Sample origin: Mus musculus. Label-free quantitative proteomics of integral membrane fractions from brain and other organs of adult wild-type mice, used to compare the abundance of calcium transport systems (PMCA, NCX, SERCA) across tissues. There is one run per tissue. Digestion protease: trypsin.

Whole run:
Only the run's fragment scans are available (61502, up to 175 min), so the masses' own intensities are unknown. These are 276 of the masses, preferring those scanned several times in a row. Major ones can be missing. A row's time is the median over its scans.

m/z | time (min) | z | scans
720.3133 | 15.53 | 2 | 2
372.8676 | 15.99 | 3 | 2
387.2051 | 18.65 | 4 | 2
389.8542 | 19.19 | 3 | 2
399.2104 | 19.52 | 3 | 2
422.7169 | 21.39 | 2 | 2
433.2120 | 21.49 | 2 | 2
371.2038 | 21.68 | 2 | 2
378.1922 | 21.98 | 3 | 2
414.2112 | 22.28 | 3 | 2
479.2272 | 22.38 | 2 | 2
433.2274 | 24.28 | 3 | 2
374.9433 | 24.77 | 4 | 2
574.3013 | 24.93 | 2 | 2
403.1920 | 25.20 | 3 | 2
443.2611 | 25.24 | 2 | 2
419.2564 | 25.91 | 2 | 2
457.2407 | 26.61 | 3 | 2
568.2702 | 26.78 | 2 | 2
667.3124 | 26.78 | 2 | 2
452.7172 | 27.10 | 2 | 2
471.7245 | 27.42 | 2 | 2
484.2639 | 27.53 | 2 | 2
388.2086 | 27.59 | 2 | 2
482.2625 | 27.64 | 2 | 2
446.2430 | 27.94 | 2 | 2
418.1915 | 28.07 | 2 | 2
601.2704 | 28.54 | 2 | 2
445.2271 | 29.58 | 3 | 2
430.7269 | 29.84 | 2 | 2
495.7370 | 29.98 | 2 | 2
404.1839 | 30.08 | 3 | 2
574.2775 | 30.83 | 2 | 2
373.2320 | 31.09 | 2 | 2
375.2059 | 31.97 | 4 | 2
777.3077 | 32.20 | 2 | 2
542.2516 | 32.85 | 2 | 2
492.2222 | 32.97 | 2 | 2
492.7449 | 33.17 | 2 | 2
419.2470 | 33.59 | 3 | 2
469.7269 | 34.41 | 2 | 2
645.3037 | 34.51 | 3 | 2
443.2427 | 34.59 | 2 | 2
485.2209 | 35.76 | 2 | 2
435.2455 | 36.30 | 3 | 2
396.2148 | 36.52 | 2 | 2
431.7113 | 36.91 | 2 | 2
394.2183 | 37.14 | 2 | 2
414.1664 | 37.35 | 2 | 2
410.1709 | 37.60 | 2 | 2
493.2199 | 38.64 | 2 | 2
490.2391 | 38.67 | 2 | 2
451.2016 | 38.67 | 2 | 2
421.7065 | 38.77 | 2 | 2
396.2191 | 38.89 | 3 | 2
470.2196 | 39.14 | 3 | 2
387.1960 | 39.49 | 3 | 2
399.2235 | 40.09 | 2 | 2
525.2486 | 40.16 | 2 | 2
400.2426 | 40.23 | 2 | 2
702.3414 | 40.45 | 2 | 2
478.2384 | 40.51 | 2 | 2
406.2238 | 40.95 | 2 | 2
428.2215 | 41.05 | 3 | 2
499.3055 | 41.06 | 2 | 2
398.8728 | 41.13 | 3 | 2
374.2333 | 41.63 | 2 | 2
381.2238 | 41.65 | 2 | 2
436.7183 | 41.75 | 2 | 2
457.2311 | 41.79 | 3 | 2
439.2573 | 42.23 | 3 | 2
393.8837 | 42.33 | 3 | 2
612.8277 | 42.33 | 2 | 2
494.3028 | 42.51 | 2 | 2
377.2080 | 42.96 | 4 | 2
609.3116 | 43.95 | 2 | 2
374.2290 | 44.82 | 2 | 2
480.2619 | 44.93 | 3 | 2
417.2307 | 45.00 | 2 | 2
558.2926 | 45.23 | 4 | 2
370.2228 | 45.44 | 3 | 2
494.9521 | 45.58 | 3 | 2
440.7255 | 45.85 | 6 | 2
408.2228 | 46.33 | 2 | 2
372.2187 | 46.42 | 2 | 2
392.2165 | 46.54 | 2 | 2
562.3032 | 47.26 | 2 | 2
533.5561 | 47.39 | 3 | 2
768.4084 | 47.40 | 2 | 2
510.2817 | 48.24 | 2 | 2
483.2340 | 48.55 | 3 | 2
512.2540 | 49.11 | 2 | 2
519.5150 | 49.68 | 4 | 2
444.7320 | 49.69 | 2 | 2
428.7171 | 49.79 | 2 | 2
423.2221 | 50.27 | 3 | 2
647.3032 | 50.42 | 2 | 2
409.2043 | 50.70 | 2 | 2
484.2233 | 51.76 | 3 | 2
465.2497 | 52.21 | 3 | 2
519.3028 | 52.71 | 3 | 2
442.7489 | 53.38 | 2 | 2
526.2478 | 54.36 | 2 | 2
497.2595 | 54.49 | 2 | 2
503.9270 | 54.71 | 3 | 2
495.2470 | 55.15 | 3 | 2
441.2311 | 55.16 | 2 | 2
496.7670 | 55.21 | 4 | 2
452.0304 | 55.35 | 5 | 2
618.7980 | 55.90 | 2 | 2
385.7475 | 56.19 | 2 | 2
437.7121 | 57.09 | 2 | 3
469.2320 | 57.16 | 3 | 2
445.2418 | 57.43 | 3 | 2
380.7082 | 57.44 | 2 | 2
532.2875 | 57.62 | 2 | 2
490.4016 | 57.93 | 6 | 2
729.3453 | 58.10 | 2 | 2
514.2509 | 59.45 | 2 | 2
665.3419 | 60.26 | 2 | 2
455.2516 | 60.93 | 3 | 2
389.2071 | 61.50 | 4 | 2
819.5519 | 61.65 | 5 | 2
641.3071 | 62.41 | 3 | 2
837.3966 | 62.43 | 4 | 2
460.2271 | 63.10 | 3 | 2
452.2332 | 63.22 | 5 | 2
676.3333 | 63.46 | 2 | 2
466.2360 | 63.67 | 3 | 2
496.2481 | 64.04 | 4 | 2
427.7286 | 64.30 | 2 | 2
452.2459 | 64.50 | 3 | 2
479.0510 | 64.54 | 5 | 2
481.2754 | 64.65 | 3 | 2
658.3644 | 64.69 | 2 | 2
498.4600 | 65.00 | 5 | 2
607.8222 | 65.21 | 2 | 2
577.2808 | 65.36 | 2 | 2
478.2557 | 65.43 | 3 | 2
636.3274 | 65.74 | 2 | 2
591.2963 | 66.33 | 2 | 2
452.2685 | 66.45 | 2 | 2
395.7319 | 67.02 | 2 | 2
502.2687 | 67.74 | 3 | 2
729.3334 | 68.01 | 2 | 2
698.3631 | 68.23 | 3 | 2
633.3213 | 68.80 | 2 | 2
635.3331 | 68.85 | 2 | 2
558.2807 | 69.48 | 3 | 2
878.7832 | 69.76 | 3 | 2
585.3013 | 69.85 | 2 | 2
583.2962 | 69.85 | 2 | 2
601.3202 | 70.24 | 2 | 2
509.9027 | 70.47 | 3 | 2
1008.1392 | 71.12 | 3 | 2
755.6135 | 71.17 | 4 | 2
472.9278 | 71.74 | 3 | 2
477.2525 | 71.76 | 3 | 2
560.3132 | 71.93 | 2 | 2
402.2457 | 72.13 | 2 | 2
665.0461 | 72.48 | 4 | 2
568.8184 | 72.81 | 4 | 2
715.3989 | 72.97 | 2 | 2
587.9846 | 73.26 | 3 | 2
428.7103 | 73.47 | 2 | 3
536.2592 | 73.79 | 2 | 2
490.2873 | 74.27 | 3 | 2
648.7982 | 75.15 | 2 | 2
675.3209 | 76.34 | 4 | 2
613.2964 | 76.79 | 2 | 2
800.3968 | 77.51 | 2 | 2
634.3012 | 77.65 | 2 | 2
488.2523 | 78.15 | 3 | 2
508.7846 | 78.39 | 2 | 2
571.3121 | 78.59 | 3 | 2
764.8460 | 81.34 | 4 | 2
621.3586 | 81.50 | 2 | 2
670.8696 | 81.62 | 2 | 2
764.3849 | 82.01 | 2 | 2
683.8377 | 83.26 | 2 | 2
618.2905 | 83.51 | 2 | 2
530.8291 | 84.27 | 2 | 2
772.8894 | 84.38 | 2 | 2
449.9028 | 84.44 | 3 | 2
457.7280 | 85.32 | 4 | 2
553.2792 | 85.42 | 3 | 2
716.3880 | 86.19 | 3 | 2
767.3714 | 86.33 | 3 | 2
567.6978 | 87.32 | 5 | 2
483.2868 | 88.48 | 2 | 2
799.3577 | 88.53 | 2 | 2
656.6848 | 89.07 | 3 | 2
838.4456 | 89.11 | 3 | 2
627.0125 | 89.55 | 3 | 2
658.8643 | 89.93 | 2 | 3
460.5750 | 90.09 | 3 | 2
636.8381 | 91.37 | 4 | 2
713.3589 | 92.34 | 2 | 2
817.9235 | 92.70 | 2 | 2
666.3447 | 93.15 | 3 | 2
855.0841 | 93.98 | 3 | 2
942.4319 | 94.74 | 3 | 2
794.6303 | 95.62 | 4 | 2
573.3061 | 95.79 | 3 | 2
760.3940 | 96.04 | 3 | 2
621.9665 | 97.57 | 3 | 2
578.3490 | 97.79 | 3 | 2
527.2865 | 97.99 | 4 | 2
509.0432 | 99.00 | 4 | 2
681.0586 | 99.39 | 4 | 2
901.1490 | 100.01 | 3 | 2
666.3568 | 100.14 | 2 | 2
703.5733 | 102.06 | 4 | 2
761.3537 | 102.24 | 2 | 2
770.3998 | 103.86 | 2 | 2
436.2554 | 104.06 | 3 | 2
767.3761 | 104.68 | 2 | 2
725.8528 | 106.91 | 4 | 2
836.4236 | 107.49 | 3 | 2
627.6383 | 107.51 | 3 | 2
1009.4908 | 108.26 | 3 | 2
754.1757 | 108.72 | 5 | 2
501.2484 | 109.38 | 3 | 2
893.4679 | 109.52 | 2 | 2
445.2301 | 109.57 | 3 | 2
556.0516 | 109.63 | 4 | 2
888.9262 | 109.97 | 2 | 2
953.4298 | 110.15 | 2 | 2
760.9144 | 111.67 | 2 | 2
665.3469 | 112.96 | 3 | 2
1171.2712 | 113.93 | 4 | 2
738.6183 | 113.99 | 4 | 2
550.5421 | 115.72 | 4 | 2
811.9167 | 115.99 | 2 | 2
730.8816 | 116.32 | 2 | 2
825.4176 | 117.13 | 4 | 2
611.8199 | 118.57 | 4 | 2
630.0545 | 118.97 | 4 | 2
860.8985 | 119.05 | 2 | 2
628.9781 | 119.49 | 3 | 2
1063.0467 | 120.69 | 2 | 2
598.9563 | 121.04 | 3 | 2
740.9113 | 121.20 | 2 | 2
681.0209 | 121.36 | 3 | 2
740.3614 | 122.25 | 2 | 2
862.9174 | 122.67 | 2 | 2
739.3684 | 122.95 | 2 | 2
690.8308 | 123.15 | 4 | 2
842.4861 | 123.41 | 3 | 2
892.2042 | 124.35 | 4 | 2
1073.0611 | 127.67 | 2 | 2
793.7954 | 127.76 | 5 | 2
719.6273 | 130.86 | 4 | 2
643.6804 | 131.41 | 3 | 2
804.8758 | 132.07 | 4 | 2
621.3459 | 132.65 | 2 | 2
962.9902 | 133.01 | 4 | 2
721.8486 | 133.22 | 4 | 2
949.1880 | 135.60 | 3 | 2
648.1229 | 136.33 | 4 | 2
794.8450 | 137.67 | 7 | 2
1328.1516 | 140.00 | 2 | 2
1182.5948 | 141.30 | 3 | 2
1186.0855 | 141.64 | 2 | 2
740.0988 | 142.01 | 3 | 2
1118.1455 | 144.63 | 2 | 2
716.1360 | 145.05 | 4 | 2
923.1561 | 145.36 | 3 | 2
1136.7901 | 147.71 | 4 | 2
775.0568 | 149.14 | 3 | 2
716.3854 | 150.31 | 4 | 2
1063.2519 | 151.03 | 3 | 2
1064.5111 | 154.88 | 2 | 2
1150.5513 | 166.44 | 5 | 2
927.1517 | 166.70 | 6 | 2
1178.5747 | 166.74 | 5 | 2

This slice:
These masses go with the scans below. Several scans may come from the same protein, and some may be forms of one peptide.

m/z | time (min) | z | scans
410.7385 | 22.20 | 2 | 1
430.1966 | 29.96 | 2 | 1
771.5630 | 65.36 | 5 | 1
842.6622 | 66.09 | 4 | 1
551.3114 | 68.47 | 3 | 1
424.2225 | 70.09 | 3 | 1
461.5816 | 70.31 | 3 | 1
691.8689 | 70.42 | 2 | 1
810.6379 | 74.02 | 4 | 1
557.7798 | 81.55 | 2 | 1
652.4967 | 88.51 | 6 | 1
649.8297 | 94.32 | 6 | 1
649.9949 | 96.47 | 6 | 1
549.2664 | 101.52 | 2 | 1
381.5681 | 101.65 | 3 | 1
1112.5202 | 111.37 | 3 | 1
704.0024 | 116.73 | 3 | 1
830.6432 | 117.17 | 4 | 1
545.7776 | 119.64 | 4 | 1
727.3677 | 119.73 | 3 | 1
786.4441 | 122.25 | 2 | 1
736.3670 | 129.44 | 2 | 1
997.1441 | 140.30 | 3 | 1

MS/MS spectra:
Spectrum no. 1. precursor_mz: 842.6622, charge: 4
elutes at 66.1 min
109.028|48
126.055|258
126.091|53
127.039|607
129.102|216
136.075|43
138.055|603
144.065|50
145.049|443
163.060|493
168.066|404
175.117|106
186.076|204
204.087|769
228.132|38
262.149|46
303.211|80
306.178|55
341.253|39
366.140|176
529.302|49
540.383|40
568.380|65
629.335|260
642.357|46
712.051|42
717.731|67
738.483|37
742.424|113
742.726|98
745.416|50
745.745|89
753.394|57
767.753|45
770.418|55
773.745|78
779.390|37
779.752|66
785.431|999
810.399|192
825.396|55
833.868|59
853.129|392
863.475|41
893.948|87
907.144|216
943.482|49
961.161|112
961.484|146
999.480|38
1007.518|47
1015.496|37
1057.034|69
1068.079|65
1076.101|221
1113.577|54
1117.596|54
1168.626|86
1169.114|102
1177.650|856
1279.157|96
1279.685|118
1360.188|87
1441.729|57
Peak assignments:
303.21 → y2+
629.34 → y5+
742.42 → y6+
341.25 → b3+
568.38 → b5+
738.48 → b7+
129.10 → y1-H2O+
540.38 → a5+
138.06 → ox HexNAc fragment
144.07 → ox HexNAc fragment
168.07 → ox HexNAc-2H2O
186.08 → ox HexNAc-H2O
204.09 → ox HexNAc
366.14 → ox HexHexNAc
717.73 → Y0+++
785.43 → Y1+++
853.13 → Y2+++
907.14 → Y3+++
961.16 → Y4+++
1076.10 → Y0++
1177.65 → Y1++
228.13 → internal VQ
136.08 → imm Y
Proposed peptide: KLVQVGIYN[+1216.4229]GTHVIPNDRK
Confidence: 90%
Protein: Glutamate receptor ionotropic, NMDA 1 (Grin1, P35438)

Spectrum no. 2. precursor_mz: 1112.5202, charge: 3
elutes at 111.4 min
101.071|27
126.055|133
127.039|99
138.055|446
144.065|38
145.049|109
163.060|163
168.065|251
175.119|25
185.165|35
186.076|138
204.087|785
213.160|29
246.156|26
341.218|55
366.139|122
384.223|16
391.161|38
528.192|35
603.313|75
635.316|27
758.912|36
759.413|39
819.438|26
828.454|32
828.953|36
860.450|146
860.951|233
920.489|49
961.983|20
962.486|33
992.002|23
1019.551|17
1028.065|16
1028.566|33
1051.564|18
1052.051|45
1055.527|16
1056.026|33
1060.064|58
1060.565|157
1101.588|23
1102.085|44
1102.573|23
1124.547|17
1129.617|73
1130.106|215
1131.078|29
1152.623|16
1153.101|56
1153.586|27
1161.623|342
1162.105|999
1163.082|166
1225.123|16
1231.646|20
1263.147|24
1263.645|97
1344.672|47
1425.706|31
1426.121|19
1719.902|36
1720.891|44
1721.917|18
Peak assignments:
175.12 → y1+
246.16 → y2+
635.32 → y5+
819.44 → y7+
920.49 → y8+
1019.55 → y9+
758.91 → y14++
213.16 → b2+
341.22 → b3+
603.31 → b5+
185.17 → a2+
138.06 → ox HexNAc fragment
144.07 → ox HexNAc fragment
168.07 → ox HexNAc-2H2O
186.08 → ox HexNAc-H2O
204.09 → ox HexNAc
366.14 → ox HexHexNAc
528.19 → ox Hex2HexNAc
1060.06 → Y0++
1263.15 → Y2++
384.22 → internal PGTK
391.16 → internal QFD
101.07 → imm Q
759.41 → y14++ isotope
Proposed peptide: VLQFDPGTKN[+1216.4229]VTALLM[+15.9949]EAR
Confidence: 90%
Protein: Glutamate receptor ionotropic, NMDA 1 (Grin1, P35438)

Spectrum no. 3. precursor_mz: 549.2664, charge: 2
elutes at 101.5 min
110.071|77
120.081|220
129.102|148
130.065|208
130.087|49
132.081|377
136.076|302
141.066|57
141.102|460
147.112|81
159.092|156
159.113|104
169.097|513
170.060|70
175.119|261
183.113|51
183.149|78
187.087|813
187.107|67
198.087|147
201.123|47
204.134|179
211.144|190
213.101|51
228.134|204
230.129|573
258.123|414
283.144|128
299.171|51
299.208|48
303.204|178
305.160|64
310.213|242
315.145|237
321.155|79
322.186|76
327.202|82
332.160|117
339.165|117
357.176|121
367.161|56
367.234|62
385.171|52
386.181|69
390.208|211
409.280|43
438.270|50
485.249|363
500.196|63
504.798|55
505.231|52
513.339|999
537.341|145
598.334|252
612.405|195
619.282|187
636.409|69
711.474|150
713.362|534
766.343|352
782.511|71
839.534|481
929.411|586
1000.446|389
Peak assignments:
175.12 → y1+
322.19 → y2+
485.25 → y3+
598.33 → y4+
713.36 → y5+
385.17 → b4+
500.20 → b5+
305.16 → y2-NH3+
367.16 → b4-H2O+
357.18 → a4+
120.08 → imm F
136.08 → imm Y
Proposed peptide: [-17.0265]-QSSVDIYFR
Confidence: 99%
Protein: Glutamate receptor ionotropic, NMDA 1 (Grin1, P35438)
Apparently also in the isolation window: AWGAVVPLVGK/2 at m/z 548.83, with y1+ 147.11, y2+ 204.13, b2+ 258.12, y3+ 303.20, b3+ 315.15, b4+ 386.18, y5+ 513.34, y6+ 612.41, y7+ 711.47, y8+ 782.51, y9+ 839.53

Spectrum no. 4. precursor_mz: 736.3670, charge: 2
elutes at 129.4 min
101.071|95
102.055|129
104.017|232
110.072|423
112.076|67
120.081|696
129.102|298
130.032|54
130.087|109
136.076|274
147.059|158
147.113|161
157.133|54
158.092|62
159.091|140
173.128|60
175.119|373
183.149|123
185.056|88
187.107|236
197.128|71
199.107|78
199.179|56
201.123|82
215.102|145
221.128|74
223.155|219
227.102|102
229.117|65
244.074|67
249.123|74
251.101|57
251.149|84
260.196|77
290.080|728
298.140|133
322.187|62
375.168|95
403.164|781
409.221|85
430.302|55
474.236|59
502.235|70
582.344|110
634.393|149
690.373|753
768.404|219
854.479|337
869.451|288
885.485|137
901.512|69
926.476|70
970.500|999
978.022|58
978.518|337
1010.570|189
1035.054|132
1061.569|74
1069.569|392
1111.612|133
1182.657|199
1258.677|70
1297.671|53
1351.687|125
Peak assignments:
175.12 → y1+
322.19 → y2+
582.34 → y4+
768.40 → y6+
869.45 → y7+
970.50 → y8+
1069.57 → y9+
1182.66 → y10+
1297.67 → y11+
290.08 → b2+
403.16 → b3+
502.24 → b4+
158.09 → y1-NH3+
147.06 → a1+
375.17 → a3+
474.24 → a4+
173.13 → internal VT-CO
201.12 → internal VT
229.12 → internal DL
102.06 → imm E
120.08 → imm F
Proposed peptide: C[+71.0371]DLVTTGELFFR
Confidence: 90%
Protein: Glutamate receptor ionotropic, NMDA 1 (Grin1, P35438)

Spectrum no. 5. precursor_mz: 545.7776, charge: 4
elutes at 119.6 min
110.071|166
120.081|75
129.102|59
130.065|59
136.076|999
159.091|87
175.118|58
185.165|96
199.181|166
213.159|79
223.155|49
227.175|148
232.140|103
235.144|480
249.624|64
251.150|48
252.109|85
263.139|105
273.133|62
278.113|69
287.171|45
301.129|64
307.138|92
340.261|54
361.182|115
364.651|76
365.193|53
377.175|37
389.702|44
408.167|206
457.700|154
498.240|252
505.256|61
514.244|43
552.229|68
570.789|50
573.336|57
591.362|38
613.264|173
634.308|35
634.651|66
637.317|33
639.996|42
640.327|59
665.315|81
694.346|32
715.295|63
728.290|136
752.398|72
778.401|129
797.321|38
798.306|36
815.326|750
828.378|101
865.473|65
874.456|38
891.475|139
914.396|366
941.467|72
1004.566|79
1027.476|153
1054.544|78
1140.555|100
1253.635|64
Peak assignments:
175.12 → y1+
232.14 → y2+
361.18 → y3+
498.24 → y4+
249.62 → y4++
613.26 → y5+
307.14 → y5++
728.29 → y6+
364.65 → y6++
815.33 → y7+
408.17 → y7++
914.40 → y8+
457.70 → y8++
1027.48 → y9+
514.24 → y9++
1140.56 → y10+
570.79 → y10++
1253.64 → y11+
752.40 → y13++
640.00 → y16+++
694.35 → y17+++
263.14 → b2+
798.31 → y7-NH3+
235.14 → a2+
185.17 → internal LV-CO
199.18 → internal II-CO
213.16 → internal LV
223.16 → internal HI-CO
227.18 → internal II
251.15 → internal HI
252.11 → internal NH
273.13 → internal NW-CO
278.11 → internal YN
301.13 → internal NW
340.26 → internal IIL
365.19 → internal NHI
552.23 → internal NWNH
110.07 → imm H
136.08 → imm Y
159.09 → imm W
640.33 → y16+++ isotope
Proposed peptide: VYNWNHIILLVSDDHEGR
Confidence: 99%
Protein: Glutamate receptor ionotropic, NMDA 1 (Grin1, P35438)

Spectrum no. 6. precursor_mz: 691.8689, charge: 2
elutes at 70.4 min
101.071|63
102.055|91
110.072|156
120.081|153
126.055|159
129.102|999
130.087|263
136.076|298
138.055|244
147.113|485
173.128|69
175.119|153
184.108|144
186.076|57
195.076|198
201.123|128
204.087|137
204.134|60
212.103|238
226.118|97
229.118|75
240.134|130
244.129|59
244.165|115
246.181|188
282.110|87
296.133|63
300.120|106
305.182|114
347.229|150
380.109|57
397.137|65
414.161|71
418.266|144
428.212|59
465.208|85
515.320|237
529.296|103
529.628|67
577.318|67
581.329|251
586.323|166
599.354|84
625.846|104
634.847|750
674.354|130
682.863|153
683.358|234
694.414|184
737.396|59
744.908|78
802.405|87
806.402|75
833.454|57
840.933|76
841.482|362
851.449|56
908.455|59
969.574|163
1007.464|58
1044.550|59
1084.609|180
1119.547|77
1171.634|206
Peak assignments:
147.11 → y1+
246.18 → y2+
347.23 → y3+
418.27 → y4+
581.33 → y5+
694.41 → y6+
841.48 → y7+
969.57 → y8+
1084.61 → y9+
1171.63 → y10+
586.32 → y10++
634.85 → y11++
212.10 → b2+
414.16 → b4+
802.41 → b7+
129.10 → y1-H2O+
130.09 → y1-NH3+
577.32 → y10-H2O++
625.85 → y11-H2O++
195.08 → b2-NH3+
282.11 → b3-NH3+
397.14 → b4-NH3+
1119.55 → b10-H2O+
184.11 → a2+
682.86 → precursor-H2O++
683.36 → precursor-NH3++
173.13 → internal TV-CO
201.12 → internal TV
244.13 → internal DK
300.12 → internal PSD
428.21 → internal PSDK
120.08 → imm F
136.08 → imm Y
Proposed peptide: NPSDKFIYATVK
Confidence: 99%
Protein: Glutamate receptor ionotropic, NMDA 1 (Grin1, P35438)

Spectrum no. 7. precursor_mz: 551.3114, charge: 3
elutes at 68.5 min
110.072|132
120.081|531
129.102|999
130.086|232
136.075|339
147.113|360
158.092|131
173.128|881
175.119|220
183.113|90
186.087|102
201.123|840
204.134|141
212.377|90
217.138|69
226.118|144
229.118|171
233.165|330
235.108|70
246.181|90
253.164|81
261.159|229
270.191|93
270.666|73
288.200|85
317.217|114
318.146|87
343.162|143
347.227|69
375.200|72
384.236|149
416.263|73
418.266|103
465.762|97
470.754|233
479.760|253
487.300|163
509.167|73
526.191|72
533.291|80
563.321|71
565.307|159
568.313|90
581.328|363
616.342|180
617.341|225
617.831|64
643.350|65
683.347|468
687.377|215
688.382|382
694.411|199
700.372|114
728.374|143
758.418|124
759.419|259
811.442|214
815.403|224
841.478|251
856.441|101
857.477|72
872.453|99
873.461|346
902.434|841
Relative to scan 6, this peptide measures about 269.19 Da heavier. Recurring here: scan 6's y1+, y2+, y3+, y4+, y5+, y6+ and y7+. Shifted by that mass: scan 6's b4+ to 683.35 (b6+ here).
Peak assignments:
147.11 → y1+
246.18 → y2+
347.23 → y3+
418.27 → y4+
581.33 → y5+
694.41 → y6+
841.48 → y7+
270.19 → b2+
384.24 → b3+
568.31 → b5+
683.35 → b6+
811.44 → b7+
479.76 → b8++
617.83 → b10++
129.10 → y1-H2O+
130.09 → y1-NH3+
201.12 → y4-NH3++
563.32 → y5-H2O+
253.16 → b2-NH3+
470.75 → b8-H2O++
120.08 → imm F
136.08 → imm Y
Proposed peptide: LRNPSDKFIYATVK
Confidence: 99%
Protein: Glutamate receptor ionotropic, NMDA 1 (Grin1, P35438)
Apparently also in the isolation window: DLNAAEALQR/2 at m/z 550.79, with y1+ 175.12, b2+ 229.12, b3+ 343.16, y3+ 416.26, y4+ 487.30, y5+ 616.34, y6+ 687.38, y7+ 758.42, y8+ 872.45

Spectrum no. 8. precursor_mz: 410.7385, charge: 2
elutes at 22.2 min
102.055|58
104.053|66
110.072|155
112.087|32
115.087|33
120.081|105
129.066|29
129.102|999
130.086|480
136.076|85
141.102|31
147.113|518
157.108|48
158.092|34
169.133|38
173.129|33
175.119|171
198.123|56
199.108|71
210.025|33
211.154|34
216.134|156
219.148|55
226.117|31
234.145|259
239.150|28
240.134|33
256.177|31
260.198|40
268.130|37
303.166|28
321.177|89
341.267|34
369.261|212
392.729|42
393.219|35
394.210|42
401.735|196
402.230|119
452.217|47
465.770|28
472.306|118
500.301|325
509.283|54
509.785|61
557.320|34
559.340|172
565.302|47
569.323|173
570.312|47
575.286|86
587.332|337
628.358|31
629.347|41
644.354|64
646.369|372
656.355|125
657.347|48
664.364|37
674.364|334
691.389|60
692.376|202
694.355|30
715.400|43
Peak assignments:
147.11 → y1+
234.15 → y2+
321.18 → y3+
452.22 → y4+
565.30 → y5+
664.36 → y6+
256.18 → b2+
369.26 → b3+
500.30 → b4+
587.33 → b5+
674.36 → b6+
129.10 → y1-H2O+
130.09 → y1-NH3+
216.13 → y2-H2O+
303.17 → y3-H2O+
239.15 → b2-NH3+
569.32 → b5-H2O+
570.31 → b5-NH3+
656.36 → b6-H2O+
341.27 → a3+
472.31 → a4+
559.34 → a5+
646.37 → a6+
401.74 → precursor-H2O++
402.23 → precursor-NH3++
104.05 → imm M
112.09 → imm R-NH3
Proposed peptide: RVLMSSK
Confidence: 99%
Protein: Glutamate receptor ionotropic, NMDA 1 (Grin1, P35438)

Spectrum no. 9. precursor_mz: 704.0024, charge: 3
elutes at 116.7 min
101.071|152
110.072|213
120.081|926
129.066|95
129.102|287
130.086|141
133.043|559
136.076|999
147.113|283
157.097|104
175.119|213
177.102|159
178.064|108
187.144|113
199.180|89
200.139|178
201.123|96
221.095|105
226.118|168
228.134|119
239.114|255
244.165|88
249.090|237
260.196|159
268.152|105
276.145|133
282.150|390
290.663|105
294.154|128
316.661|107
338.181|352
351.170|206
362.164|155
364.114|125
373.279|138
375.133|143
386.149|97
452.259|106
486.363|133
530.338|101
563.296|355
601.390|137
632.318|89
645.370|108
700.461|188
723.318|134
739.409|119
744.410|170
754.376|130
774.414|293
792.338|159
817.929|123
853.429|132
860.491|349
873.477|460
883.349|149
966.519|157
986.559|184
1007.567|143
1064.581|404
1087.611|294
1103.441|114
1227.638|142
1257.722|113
Peak assignments:
147.11 → y1+
260.20 → y2+
373.28 → y3+
187.14 → y3++
486.36 → y4+
601.39 → y5+
700.46 → y6+
860.49 → y7+
1007.57 → y8+
1064.58 → y9+
1227.64 → y10+
239.11 → b2+
338.18 → b3+
563.30 → b5+
282.15 → b5++
723.32 → b6+
362.16 → b6++
883.35 → b7+
1103.44 → b9+
129.10 → y1-H2O+
130.09 → y1-NH3+
201.12 → internal TV
226.12 → internal PQ
375.13 → internal C[+57.0215]VD
386.15 → internal PQC[+57.0215]
101.07 → imm Q
110.07 → imm H
120.08 → imm F
133.04 → imm C(cam)
136.08 → imm Y
Proposed peptide: HTVPQC[+57.0215]C[+57.0215]YGFC[+57.0215]VDLLIK
Confidence: 99%
Protein: Glutamate receptor ionotropic, NMDA 1 (Grin1, P35438)
Apparently also in the isolation window: M[+15.9949]TDIM[+15.9949]TEGITIVEDINKR/3 at m/z 704.35, with y1+ 175.12, b2+ 249.09, b3+ 364.11, y4+ 530.34, y5+ 645.37, y6+ 774.41, y7+ 873.48, y8+ 986.56, y9+ 1087.61

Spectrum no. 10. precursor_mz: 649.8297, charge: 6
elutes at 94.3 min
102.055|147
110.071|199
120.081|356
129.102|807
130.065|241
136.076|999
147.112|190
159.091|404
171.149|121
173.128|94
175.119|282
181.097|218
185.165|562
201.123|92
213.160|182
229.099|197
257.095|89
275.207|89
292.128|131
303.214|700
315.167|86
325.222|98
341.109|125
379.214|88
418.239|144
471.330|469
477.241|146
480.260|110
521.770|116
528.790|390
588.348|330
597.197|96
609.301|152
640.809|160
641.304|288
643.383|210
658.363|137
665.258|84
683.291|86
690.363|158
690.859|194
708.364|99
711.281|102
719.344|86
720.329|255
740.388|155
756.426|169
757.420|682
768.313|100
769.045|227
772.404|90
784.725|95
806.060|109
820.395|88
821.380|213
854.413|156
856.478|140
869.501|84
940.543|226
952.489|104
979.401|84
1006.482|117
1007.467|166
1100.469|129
Peak assignments:
147.11 → y1+
275.21 → y2+
471.33 → y4+
643.38 → y6+
757.42 → y7+
379.21 → y7++
856.48 → y8+
213.16 → b2+
129.10 → y1-H2O+
740.39 → y7-NH3+
185.17 → a2+
315.17 → internal TVN
325.22 → internal VKP
480.26 → internal TIHQ
102.06 → imm E
110.07 → imm H
120.08 → imm F
136.08 → imm Y
Proposed peptide: IVTIHQEPFVYVKPTMSDGTC[+57.0215]KEEFTVNGDPVKK
Confidence: 60%
Protein: Glutamate receptor ionotropic, NMDA 1 (Grin1, P35438), if the peptide is right

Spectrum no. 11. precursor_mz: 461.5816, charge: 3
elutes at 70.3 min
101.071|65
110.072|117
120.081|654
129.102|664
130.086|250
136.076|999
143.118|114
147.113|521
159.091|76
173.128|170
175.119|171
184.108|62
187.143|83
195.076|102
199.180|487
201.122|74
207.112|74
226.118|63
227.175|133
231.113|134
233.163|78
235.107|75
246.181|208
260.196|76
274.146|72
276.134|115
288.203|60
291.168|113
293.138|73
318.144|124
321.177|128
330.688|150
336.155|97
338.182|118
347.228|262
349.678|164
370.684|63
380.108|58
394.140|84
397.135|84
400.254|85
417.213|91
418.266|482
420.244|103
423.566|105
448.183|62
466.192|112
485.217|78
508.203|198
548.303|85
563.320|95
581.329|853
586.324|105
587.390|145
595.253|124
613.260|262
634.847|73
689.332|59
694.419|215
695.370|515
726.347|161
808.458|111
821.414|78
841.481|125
The same neutral mass as scan 6, in a different charge state and at about the same time. Recurring here: that scan's y2+, y3+, y4+, y5+, y6+, y7+, y10++ and y11++.
Peak assignments:
147.11 → y1+
246.18 → y2+
347.23 → y3+
418.27 → y4+
581.33 → y5+
291.17 → y5++
694.42 → y6+
841.48 → y7+
586.32 → y10++
634.85 → y11++
423.57 → y11+++
689.33 → b6+
129.10 → y1-H2O+
130.09 → y1-NH3+
400.25 → y4-H2O+
201.12 → y4-NH3++
563.32 → y5-H2O+
195.08 → b2-NH3+
397.14 → b4-NH3+
184.11 → a2+
207.11 → internal YA-CO
235.11 → internal YA
318.14 → internal YAT-H2O
336.16 → internal YAT
120.08 → imm F
136.08 → imm Y
Proposed peptide: NPSDKFIYATVK
Confidence: 99%
Protein: Glutamate receptor ionotropic, NMDA 1 (Grin1, P35438)
Apparently also in the isolation window: IIFQVSSK/2 at m/z 461.27, with b2+ 227.18, y3+ 321.18, y4+ 420.24, y5+ 548.30, y6+ 695.37, y7+ 808.46

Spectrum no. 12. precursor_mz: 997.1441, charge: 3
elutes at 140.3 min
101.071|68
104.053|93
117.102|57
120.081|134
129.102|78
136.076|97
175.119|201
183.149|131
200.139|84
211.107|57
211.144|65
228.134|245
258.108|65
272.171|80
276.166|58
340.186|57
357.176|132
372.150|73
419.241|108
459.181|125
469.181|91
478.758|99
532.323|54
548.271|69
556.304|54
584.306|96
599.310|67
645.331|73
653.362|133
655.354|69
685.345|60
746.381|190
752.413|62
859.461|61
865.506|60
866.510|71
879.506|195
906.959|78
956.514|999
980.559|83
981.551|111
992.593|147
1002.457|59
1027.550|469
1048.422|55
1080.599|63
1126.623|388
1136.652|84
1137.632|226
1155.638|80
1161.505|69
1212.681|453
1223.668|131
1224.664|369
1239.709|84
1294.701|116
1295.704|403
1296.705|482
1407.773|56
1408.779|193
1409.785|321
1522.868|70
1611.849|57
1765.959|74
Peak assignments:
175.12 → y1+
645.33 → y5+
746.38 → y6+
859.46 → y7+
956.51 → y8+
478.76 → y8++
1027.55 → y9+
1126.62 → y10+
1239.71 → y11+
1048.42 → b9+
1161.51 → b10+
469.18 → b4-H2O+
372.15 → internal GQAD
101.07 → imm Q
104.05 → imm M
Proposed peptide: EWNGMMGELLSGQADMIVAPLTINNER
Confidence: 90%
Protein: Glutamate receptor ionotropic, NMDA 1 (Grin1, P35438)
Apparently also in the isolation window: VQENLLASGVDLVTYITR/2 at m/z 996.04, with b2+ 228.13, y2+ 276.17, b3+ 357.18, b5+ 584.31, y5+ 653.36, y11+ 1223.67, y12+ 1294.70

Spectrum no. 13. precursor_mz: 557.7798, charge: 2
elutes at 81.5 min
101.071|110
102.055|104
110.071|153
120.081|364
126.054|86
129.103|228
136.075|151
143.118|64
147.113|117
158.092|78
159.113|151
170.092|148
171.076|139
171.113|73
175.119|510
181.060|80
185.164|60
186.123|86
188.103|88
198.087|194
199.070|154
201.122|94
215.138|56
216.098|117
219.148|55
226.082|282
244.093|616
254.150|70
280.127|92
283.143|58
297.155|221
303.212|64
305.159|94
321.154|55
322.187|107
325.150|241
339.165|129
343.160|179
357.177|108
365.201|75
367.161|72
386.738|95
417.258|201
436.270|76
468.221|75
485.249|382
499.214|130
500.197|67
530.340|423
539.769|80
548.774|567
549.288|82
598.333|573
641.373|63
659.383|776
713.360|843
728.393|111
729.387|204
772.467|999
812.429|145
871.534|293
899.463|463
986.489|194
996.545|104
Against scan 3, the neutral mass is about 17.03 Da heavier. Shared peaks include that scan's y1+, y2+, y3+, y4+ and y5+.
Peak assignments:
175.12 → y1+
322.19 → y2+
485.25 → y3+
598.33 → y4+
713.36 → y5+
812.43 → y6+
899.46 → y7+
986.49 → y8+
216.10 → b2+
158.09 → y1-NH3+
305.16 → y2-NH3+
468.22 → y3-NH3+
198.09 → b2-H2O+
199.07 → b2-NH3+
499.21 → b5-H2O+
500.20 → b5-NH3+
101.07 → a1+
188.10 → a2+
548.77 → precursor-H2O++
120.08 → imm F
136.08 → imm Y
Proposed peptide: QSSVDIYFR
Confidence: 99%
Protein: Glutamate receptor ionotropic, NMDA 1 (Grin1, P35438)

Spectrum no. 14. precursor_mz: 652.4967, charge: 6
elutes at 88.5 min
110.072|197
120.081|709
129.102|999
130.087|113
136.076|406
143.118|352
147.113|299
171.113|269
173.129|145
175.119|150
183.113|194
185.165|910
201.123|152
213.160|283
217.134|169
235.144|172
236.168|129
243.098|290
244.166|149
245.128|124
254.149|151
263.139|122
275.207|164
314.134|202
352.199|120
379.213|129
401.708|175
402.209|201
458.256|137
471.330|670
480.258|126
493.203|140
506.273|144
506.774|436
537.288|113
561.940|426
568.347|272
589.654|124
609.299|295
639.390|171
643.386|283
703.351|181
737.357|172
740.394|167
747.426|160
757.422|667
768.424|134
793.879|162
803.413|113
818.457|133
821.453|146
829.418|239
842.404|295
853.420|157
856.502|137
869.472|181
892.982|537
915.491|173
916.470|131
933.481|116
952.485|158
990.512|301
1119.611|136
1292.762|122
Peak assignments:
147.11 → y1+
275.21 → y2+
471.33 → y4+
236.17 → y4++
643.39 → y6+
757.42 → y7+
379.21 → y7++
213.16 → b2+
821.45 → b7+
129.10 → y1-H2O+
130.09 → y1-NH3+
568.35 → y5-H2O+
740.39 → y7-NH3+
185.17 → a2+
352.20 → internal TIH
480.26 → internal TIHQ
110.07 → imm H
120.08 → imm F
136.08 → imm Y
Proposed peptide: IVTIHQEPFVYVKPTM[+15.9949]SDGTC[+57.0215]KEEFTVNGDPVKK
Confidence: 60%
Protein: Glutamate receptor ionotropic, NMDA 1 (Grin1, P35438), if the peptide is right

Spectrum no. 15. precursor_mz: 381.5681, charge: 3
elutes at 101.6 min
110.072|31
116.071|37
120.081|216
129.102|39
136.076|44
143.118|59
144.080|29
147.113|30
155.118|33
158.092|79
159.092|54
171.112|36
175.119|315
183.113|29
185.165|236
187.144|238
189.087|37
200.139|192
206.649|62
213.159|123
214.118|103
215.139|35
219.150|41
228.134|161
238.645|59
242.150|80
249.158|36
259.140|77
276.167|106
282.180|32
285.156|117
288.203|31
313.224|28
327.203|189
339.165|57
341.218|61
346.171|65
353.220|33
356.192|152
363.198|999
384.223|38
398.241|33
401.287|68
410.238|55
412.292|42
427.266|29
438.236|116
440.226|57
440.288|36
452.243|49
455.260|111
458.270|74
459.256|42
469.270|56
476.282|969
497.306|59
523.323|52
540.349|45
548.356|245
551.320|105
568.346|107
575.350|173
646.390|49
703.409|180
Peak assignments:
175.12 → y1+
276.17 → y2+
363.20 → y3+
476.28 → y4+
238.65 → y4++
575.35 → y5+
646.39 → y6+
703.41 → y7+
213.16 → b2+
327.20 → b3+
440.29 → b4+
497.31 → b5+
568.35 → b6+
158.09 → y1-NH3+
259.14 → y2-NH3+
346.17 → y3-NH3+
458.27 → y4-H2O+
459.26 → y4-NH3+
551.32 → b6-NH3+
185.17 → a2+
412.29 → a4+
540.35 → a6+
143.12 → internal IG-CO
171.11 → internal IG
189.09 → internal ST
200.14 → internal NI-CO
214.12 → internal VN
228.13 → internal NI
242.15 → internal IGA
285.16 → internal NIG
341.22 → internal IGAV
356.19 → internal NIGA
384.22 → internal VNIG
Proposed peptide: IVNIGAVLSTR
Confidence: 99%
Protein: Glutamate receptor ionotropic, NMDA 1 (Grin1, P35438)

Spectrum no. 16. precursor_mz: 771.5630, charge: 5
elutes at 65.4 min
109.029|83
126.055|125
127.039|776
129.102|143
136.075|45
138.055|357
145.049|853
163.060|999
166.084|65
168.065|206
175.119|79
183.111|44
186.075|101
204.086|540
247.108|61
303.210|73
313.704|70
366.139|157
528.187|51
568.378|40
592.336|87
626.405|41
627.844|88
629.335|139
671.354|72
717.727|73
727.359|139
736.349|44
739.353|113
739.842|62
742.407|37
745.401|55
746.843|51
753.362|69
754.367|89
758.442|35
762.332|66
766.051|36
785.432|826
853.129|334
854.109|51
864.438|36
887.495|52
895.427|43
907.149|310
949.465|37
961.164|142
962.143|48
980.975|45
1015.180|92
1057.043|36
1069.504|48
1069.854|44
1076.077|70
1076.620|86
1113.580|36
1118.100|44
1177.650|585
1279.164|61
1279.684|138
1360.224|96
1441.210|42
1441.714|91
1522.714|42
Peak assignments:
303.21 → y2+
629.34 → y5+
742.41 → y6+
568.38 → b5+
129.10 → y1-H2O+
138.06 → ox HexNAc fragment
168.07 → ox HexNAc-2H2O
186.08 → ox HexNAc-H2O
204.09 → ox HexNAc
366.14 → ox HexHexNAc
528.19 → ox Hex2HexNAc
717.73 → Y0+++
785.43 → Y1+++
853.13 → Y2+++
907.15 → Y3+++
961.16 → Y4+++
1015.18 → Y5+++
1177.65 → Y1++
1279.16 → Y2++
1360.22 → Y3++
1441.21 → Y4++
136.08 → imm Y
1441.71 → Y4++ isotope
Proposed peptide: KLVQVGIYN[+1702.5813]GTHVIPNDRK
Confidence: 90%
Protein: Glutamate receptor ionotropic, NMDA 1 (Grin1, P35438)

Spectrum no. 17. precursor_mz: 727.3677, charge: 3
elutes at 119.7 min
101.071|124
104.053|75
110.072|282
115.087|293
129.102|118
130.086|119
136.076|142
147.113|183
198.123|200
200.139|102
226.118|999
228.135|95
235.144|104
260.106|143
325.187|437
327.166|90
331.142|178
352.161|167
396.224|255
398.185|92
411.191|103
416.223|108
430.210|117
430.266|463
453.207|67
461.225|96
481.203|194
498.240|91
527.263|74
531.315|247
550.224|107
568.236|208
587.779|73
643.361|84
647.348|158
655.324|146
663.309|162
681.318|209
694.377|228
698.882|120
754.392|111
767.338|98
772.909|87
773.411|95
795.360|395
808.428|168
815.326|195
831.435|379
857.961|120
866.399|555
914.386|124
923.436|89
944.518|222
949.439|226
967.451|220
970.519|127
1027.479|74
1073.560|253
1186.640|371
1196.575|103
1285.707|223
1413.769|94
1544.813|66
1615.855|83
Same neutral mass as scan 5, in a different charge state and at about the same time. Shared peaks include scan 5's y4+, y7+, y8+ and y9+.
Peak assignments:
498.24 → y4+
815.33 → y7+
914.39 → y8+
1027.48 → y9+
235.14 → a2+
110.07 → imm H
136.08 → imm Y
Proposed peptide: VYNWNHIILLVSDDHEGR
Confidence: 60%
Protein: Glutamate receptor ionotropic, NMDA 1 (Grin1, P35438), if the peptide is right
Apparently also in the isolation window: VDHESLNATPQVAMQVLEIHYTPSVK/4 at m/z 727.37, with y1+ 147.11, b3+ 352.16, y4+ 430.27, b4+ 481.20, y5+ 531.32, b5+ 568.24, b6+ 681.32, y6+ 694.38, b7+ 795.36, y7+ 831.44, b8+ 866.40, y8+ 944.52, b9+ 967.45, y9+ 1073.56, y10+ 1186.64, y11+ 1285.71, y12+ 1413.77, y13+ 1544.81, y14+ 1615.86

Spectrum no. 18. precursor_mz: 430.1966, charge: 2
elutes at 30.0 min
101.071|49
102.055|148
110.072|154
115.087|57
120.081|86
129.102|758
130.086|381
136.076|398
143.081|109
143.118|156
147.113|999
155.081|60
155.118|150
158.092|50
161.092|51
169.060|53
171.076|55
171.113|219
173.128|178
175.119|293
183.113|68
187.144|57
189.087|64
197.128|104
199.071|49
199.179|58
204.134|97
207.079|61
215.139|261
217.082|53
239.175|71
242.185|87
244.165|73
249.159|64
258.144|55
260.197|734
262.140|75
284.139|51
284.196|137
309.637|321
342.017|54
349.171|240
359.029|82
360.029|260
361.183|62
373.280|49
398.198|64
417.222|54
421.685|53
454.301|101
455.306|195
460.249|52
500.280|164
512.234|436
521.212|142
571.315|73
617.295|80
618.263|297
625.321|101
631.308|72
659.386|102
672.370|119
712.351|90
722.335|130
Peak assignments:
147.11 → y1+
262.14 → y2+
349.17 → y3+
512.23 → y4+
625.32 → y5+
712.35 → y6+
129.10 → y1-H2O+
130.09 → y1-NH3+
171.08 → b2-CH4SO+
207.08 → a2+
398.20 → precursor-CH4SO++
421.69 → precursor-NH3++
136.08 → imm Y
Proposed peptide: M[+15.9949]SIYSDK
Confidence: 99%
Protein: Glutamate receptor ionotropic, NMDA 1 (Grin1, P35438)

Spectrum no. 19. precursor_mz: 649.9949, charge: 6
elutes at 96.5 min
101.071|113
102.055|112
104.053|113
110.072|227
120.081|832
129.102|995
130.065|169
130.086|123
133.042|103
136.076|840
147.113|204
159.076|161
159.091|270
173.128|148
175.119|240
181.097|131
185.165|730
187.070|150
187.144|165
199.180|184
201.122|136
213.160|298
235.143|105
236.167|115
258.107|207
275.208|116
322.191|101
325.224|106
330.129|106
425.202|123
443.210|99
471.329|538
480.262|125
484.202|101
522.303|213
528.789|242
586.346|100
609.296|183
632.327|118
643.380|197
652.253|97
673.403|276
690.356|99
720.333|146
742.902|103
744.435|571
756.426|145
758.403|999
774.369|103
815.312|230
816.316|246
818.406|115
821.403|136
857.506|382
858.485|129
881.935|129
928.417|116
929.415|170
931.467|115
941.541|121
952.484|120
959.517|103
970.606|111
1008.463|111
Peak assignments:
147.11 → y1+
275.21 → y2+
471.33 → y4+
236.17 → y4++
643.38 → y6+
322.19 → y6++
758.40 → y7+
213.16 → b2+
129.10 → y1-H2O+
130.09 → y1-NH3+
185.17 → a2+
159.08 → internal GT
173.13 → internal VT-CO
201.12 → internal VT
258.11 → internal QE
325.22 → internal VKP
101.07 → imm Q
102.06 → imm E
104.05 → imm M
110.07 → imm H
120.08 → imm F
133.04 → imm C(cam)
136.08 → imm Y
Proposed peptide: IVTIHQEPFVYVKPTMSDGTC[+57.0215]KEEFTVN[+0.9840]GDPVKK
Confidence: 60%
Protein: Glutamate receptor ionotropic, NMDA 1 (Grin1, P35438), if the peptide is right

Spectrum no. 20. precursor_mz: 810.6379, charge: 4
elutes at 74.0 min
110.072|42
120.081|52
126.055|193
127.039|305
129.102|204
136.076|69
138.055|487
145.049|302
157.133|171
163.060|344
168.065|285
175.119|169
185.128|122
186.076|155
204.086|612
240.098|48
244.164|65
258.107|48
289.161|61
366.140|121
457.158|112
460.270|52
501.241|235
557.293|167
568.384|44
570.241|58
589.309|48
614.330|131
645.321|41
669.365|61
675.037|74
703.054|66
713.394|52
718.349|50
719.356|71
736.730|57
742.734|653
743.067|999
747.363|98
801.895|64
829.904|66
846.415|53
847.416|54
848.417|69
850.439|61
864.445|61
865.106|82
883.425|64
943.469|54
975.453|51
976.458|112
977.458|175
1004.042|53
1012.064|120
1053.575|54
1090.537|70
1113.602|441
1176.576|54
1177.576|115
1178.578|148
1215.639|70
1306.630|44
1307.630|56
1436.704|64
Peak assignments:
175.12 → y1+
501.24 → y4+
614.33 → y5+
713.39 → y6+
568.38 → b5+
719.36 → y13-H2O++
138.06 → ox HexNAc fragment
168.07 → ox HexNAc-2H2O
186.08 → ox HexNAc-H2O
204.09 → ox HexNAc
366.14 → ox HexHexNAc
675.04 → Y0+++
742.73 → Y1+++
864.45 → Y3+++
1012.06 → Y0++
1113.60 → Y1++
110.07 → imm H
136.08 → imm Y
743.07 → Y1+++ isotope
Proposed peptide: KLVQVGIYN[+1216.4229]GTHVIPNDR
Confidence: 90%
Protein: Glutamate receptor ionotropic, NMDA 1 (Grin1, P35438)

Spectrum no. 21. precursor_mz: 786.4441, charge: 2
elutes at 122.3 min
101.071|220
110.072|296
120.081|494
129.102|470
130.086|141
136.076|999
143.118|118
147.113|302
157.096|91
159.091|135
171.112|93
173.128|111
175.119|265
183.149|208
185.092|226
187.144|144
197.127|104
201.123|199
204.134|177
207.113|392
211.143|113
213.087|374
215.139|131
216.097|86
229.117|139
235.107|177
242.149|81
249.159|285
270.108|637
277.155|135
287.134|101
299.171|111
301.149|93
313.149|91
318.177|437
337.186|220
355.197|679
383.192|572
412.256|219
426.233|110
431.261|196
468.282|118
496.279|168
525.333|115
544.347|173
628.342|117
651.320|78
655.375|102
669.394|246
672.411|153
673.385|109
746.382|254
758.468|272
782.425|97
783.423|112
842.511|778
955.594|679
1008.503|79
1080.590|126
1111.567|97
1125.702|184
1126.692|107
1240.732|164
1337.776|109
Peak assignments:
147.11 → y1+
204.13 → y2+
318.18 → y3+
431.26 → y4+
544.35 → y5+
672.41 → y6+
842.51 → y8+
955.59 → y9+
1125.70 → y11+
1240.73 → y12+
1337.78 → y13+
669.39 → y13++
235.11 → b2+
129.10 → y1-H2O+
130.09 → y1-NH3+
301.15 → y3-NH3+
655.38 → y6-NH3+
207.11 → a2+
270.11 → internal PDG
299.17 → internal GLQ
383.19 → internal PDGI
412.26 → internal IGLQ
496.28 → internal PDGII
101.07 → imm Q
136.08 → imm Y
Proposed peptide: YAPDGIIGLQLINGK
Confidence: 99%
Protein: Glutamate receptor ionotropic, NMDA 1 (Grin1, P35438)

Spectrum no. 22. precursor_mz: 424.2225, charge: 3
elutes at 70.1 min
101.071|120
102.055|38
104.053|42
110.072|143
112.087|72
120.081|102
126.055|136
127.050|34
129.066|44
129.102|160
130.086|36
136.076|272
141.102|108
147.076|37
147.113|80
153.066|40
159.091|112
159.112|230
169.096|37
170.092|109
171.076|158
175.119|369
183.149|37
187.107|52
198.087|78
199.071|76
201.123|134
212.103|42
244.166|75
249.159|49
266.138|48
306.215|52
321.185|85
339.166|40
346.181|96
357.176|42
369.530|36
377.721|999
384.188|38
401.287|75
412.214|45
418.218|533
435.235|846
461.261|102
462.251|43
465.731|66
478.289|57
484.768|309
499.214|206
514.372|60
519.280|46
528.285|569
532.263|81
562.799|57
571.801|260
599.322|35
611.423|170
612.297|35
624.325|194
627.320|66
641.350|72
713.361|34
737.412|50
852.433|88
Relative to scan 13, the neutral mass is about 156.10 Da heavier. Shared peaks include that scan's y1+. Shifted by that mass: that scan's y2+ to 478.29 (y3+ here), y3+ to 641.35 (y4+ here).
Peak assignments:
175.12 → y1+
478.29 → y3+
641.35 → y4+
377.72 → y5++
435.24 → y6++
484.77 → y7++
528.29 → y8++
571.80 → y9++
461.26 → y3-NH3+
624.33 → y4-NH3+
737.41 → y5-NH3+
852.43 → y6-NH3+
519.28 → y8-H2O++
562.80 → y9-H2O++
198.09 → b2-H2O+
199.07 → b2-NH3+
384.19 → b4-H2O+
499.21 → b5-H2O+
612.30 → b6-H2O+
101.07 → a1+
418.22 → precursor-H2O+++
159.11 → internal SV-CO
169.10 → internal SV-H2O
187.11 → internal SV
112.09 → imm R-NH3
120.08 → imm F
136.08 → imm Y
Proposed peptide: QSSVDIYFRR
Confidence: 99%
Protein: Glutamate receptor ionotropic, NMDA 1 (Grin1, P35438)

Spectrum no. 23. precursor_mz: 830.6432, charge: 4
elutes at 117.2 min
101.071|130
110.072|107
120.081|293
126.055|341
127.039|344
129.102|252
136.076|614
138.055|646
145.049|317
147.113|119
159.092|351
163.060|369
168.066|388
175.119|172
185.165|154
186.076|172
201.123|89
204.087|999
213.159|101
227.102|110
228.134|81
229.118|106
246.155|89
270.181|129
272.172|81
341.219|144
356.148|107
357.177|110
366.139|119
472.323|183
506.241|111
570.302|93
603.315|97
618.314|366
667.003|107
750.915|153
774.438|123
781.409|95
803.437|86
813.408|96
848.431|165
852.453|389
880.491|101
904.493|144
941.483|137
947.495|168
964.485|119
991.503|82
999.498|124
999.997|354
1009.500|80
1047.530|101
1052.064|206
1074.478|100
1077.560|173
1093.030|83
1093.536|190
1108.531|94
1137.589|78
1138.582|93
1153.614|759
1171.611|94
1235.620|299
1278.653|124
Peak assignments:
175.12 → y1+
246.16 → y2+
506.24 → y4+
803.44 → y7+
904.49 → y8+
750.92 → y14++
213.16 → b2+
341.22 → b3+
603.32 → b5+
185.17 → a2+
138.06 → ox HexNAc fragment
168.07 → ox HexNAc-2H2O
186.08 → ox HexNAc-H2O
204.09 → ox HexNAc
366.14 → ox HexHexNAc
1052.06 → Y0++
1153.61 → Y1++
101.07 → imm Q
120.08 → imm F
Proposed peptide: VLQFDPGTKN[+1216.4229]VTALLMEAR
Confidence: 90%
Protein: Glutamate receptor ionotropic, NMDA 1 (Grin1, P35438)

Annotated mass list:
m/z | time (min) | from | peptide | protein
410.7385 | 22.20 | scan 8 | RVLMSSK | Grin1
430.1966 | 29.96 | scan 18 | M[+15.9949]SIYSDK | Grin1
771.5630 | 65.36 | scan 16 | KLVQVGIYN[+1702.5813]GTHVIPNDRK | Grin1
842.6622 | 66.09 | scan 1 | KLVQVGIYN[+1216.4229]GTHVIPNDRK | Grin1
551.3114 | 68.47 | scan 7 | LRNPSDKFIYATVK | Grin1
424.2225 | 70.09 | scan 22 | QSSVDIYFRR | Grin1
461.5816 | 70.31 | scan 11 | NPSDKFIYATVK | Grin1
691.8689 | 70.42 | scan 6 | NPSDKFIYATVK | Grin1
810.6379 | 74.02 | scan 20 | KLVQVGIYN[+1216.4229]GTHVIPNDR | Grin1
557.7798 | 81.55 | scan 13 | QSSVDIYFR | Grin1
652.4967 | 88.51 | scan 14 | IVTIHQEPFVYVKPTM[+15.9949]SDGTC[+57.0215]KEEFTVNGDPVKK (uncertain) | Grin1, if the peptide is right
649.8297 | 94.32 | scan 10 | IVTIHQEPFVYVKPTMSDGTC[+57.0215]KEEFTVNGDPVKK (uncertain) | Grin1, if the peptide is right
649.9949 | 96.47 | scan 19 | IVTIHQEPFVYVKPTMSDGTC[+57.0215]KEEFTVN[+0.9840]GDPVKK (uncertain) | Grin1, if the peptide is right
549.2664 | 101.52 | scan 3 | [-17.0265]-QSSVDIYFR | Grin1
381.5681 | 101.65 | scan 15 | IVNIGAVLSTR | Grin1
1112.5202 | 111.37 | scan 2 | VLQFDPGTKN[+1216.4229]VTALLM[+15.9949]EAR | Grin1
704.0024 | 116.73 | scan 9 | HTVPQC[+57.0215]C[+57.0215]YGFC[+57.0215]VDLLIK | Grin1
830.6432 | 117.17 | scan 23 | VLQFDPGTKN[+1216.4229]VTALLMEAR | Grin1
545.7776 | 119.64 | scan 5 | VYNWNHIILLVSDDHEGR | Grin1
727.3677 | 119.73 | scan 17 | VYNWNHIILLVSDDHEGR (uncertain) | Grin1, if the peptide is right
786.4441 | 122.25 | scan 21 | YAPDGIIGLQLINGK | Grin1
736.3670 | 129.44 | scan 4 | C[+71.0371]DLVTTGELFFR | Grin1
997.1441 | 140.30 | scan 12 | EWNGMMGELLSGQADMIVAPLTINNER | Grin1

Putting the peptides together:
- Scans 1, 2, 3, 4, 5, 6, 7, 8, 9, 11, 12, 13, 15, 16, 18, 20, 21, 22 and 23: 15 peptides of Glutamate receptor ionotropic, NMDA 1 (Grin1, P35438). These scans cover residues 26-36, 125-131, 157-174, 194-212, 261-275, 323-329, 360-378, 449-465, 497-523, 672-695 and 744-755 of its 938 residues. Scans 10, 14, 17 and 19 may belong here too.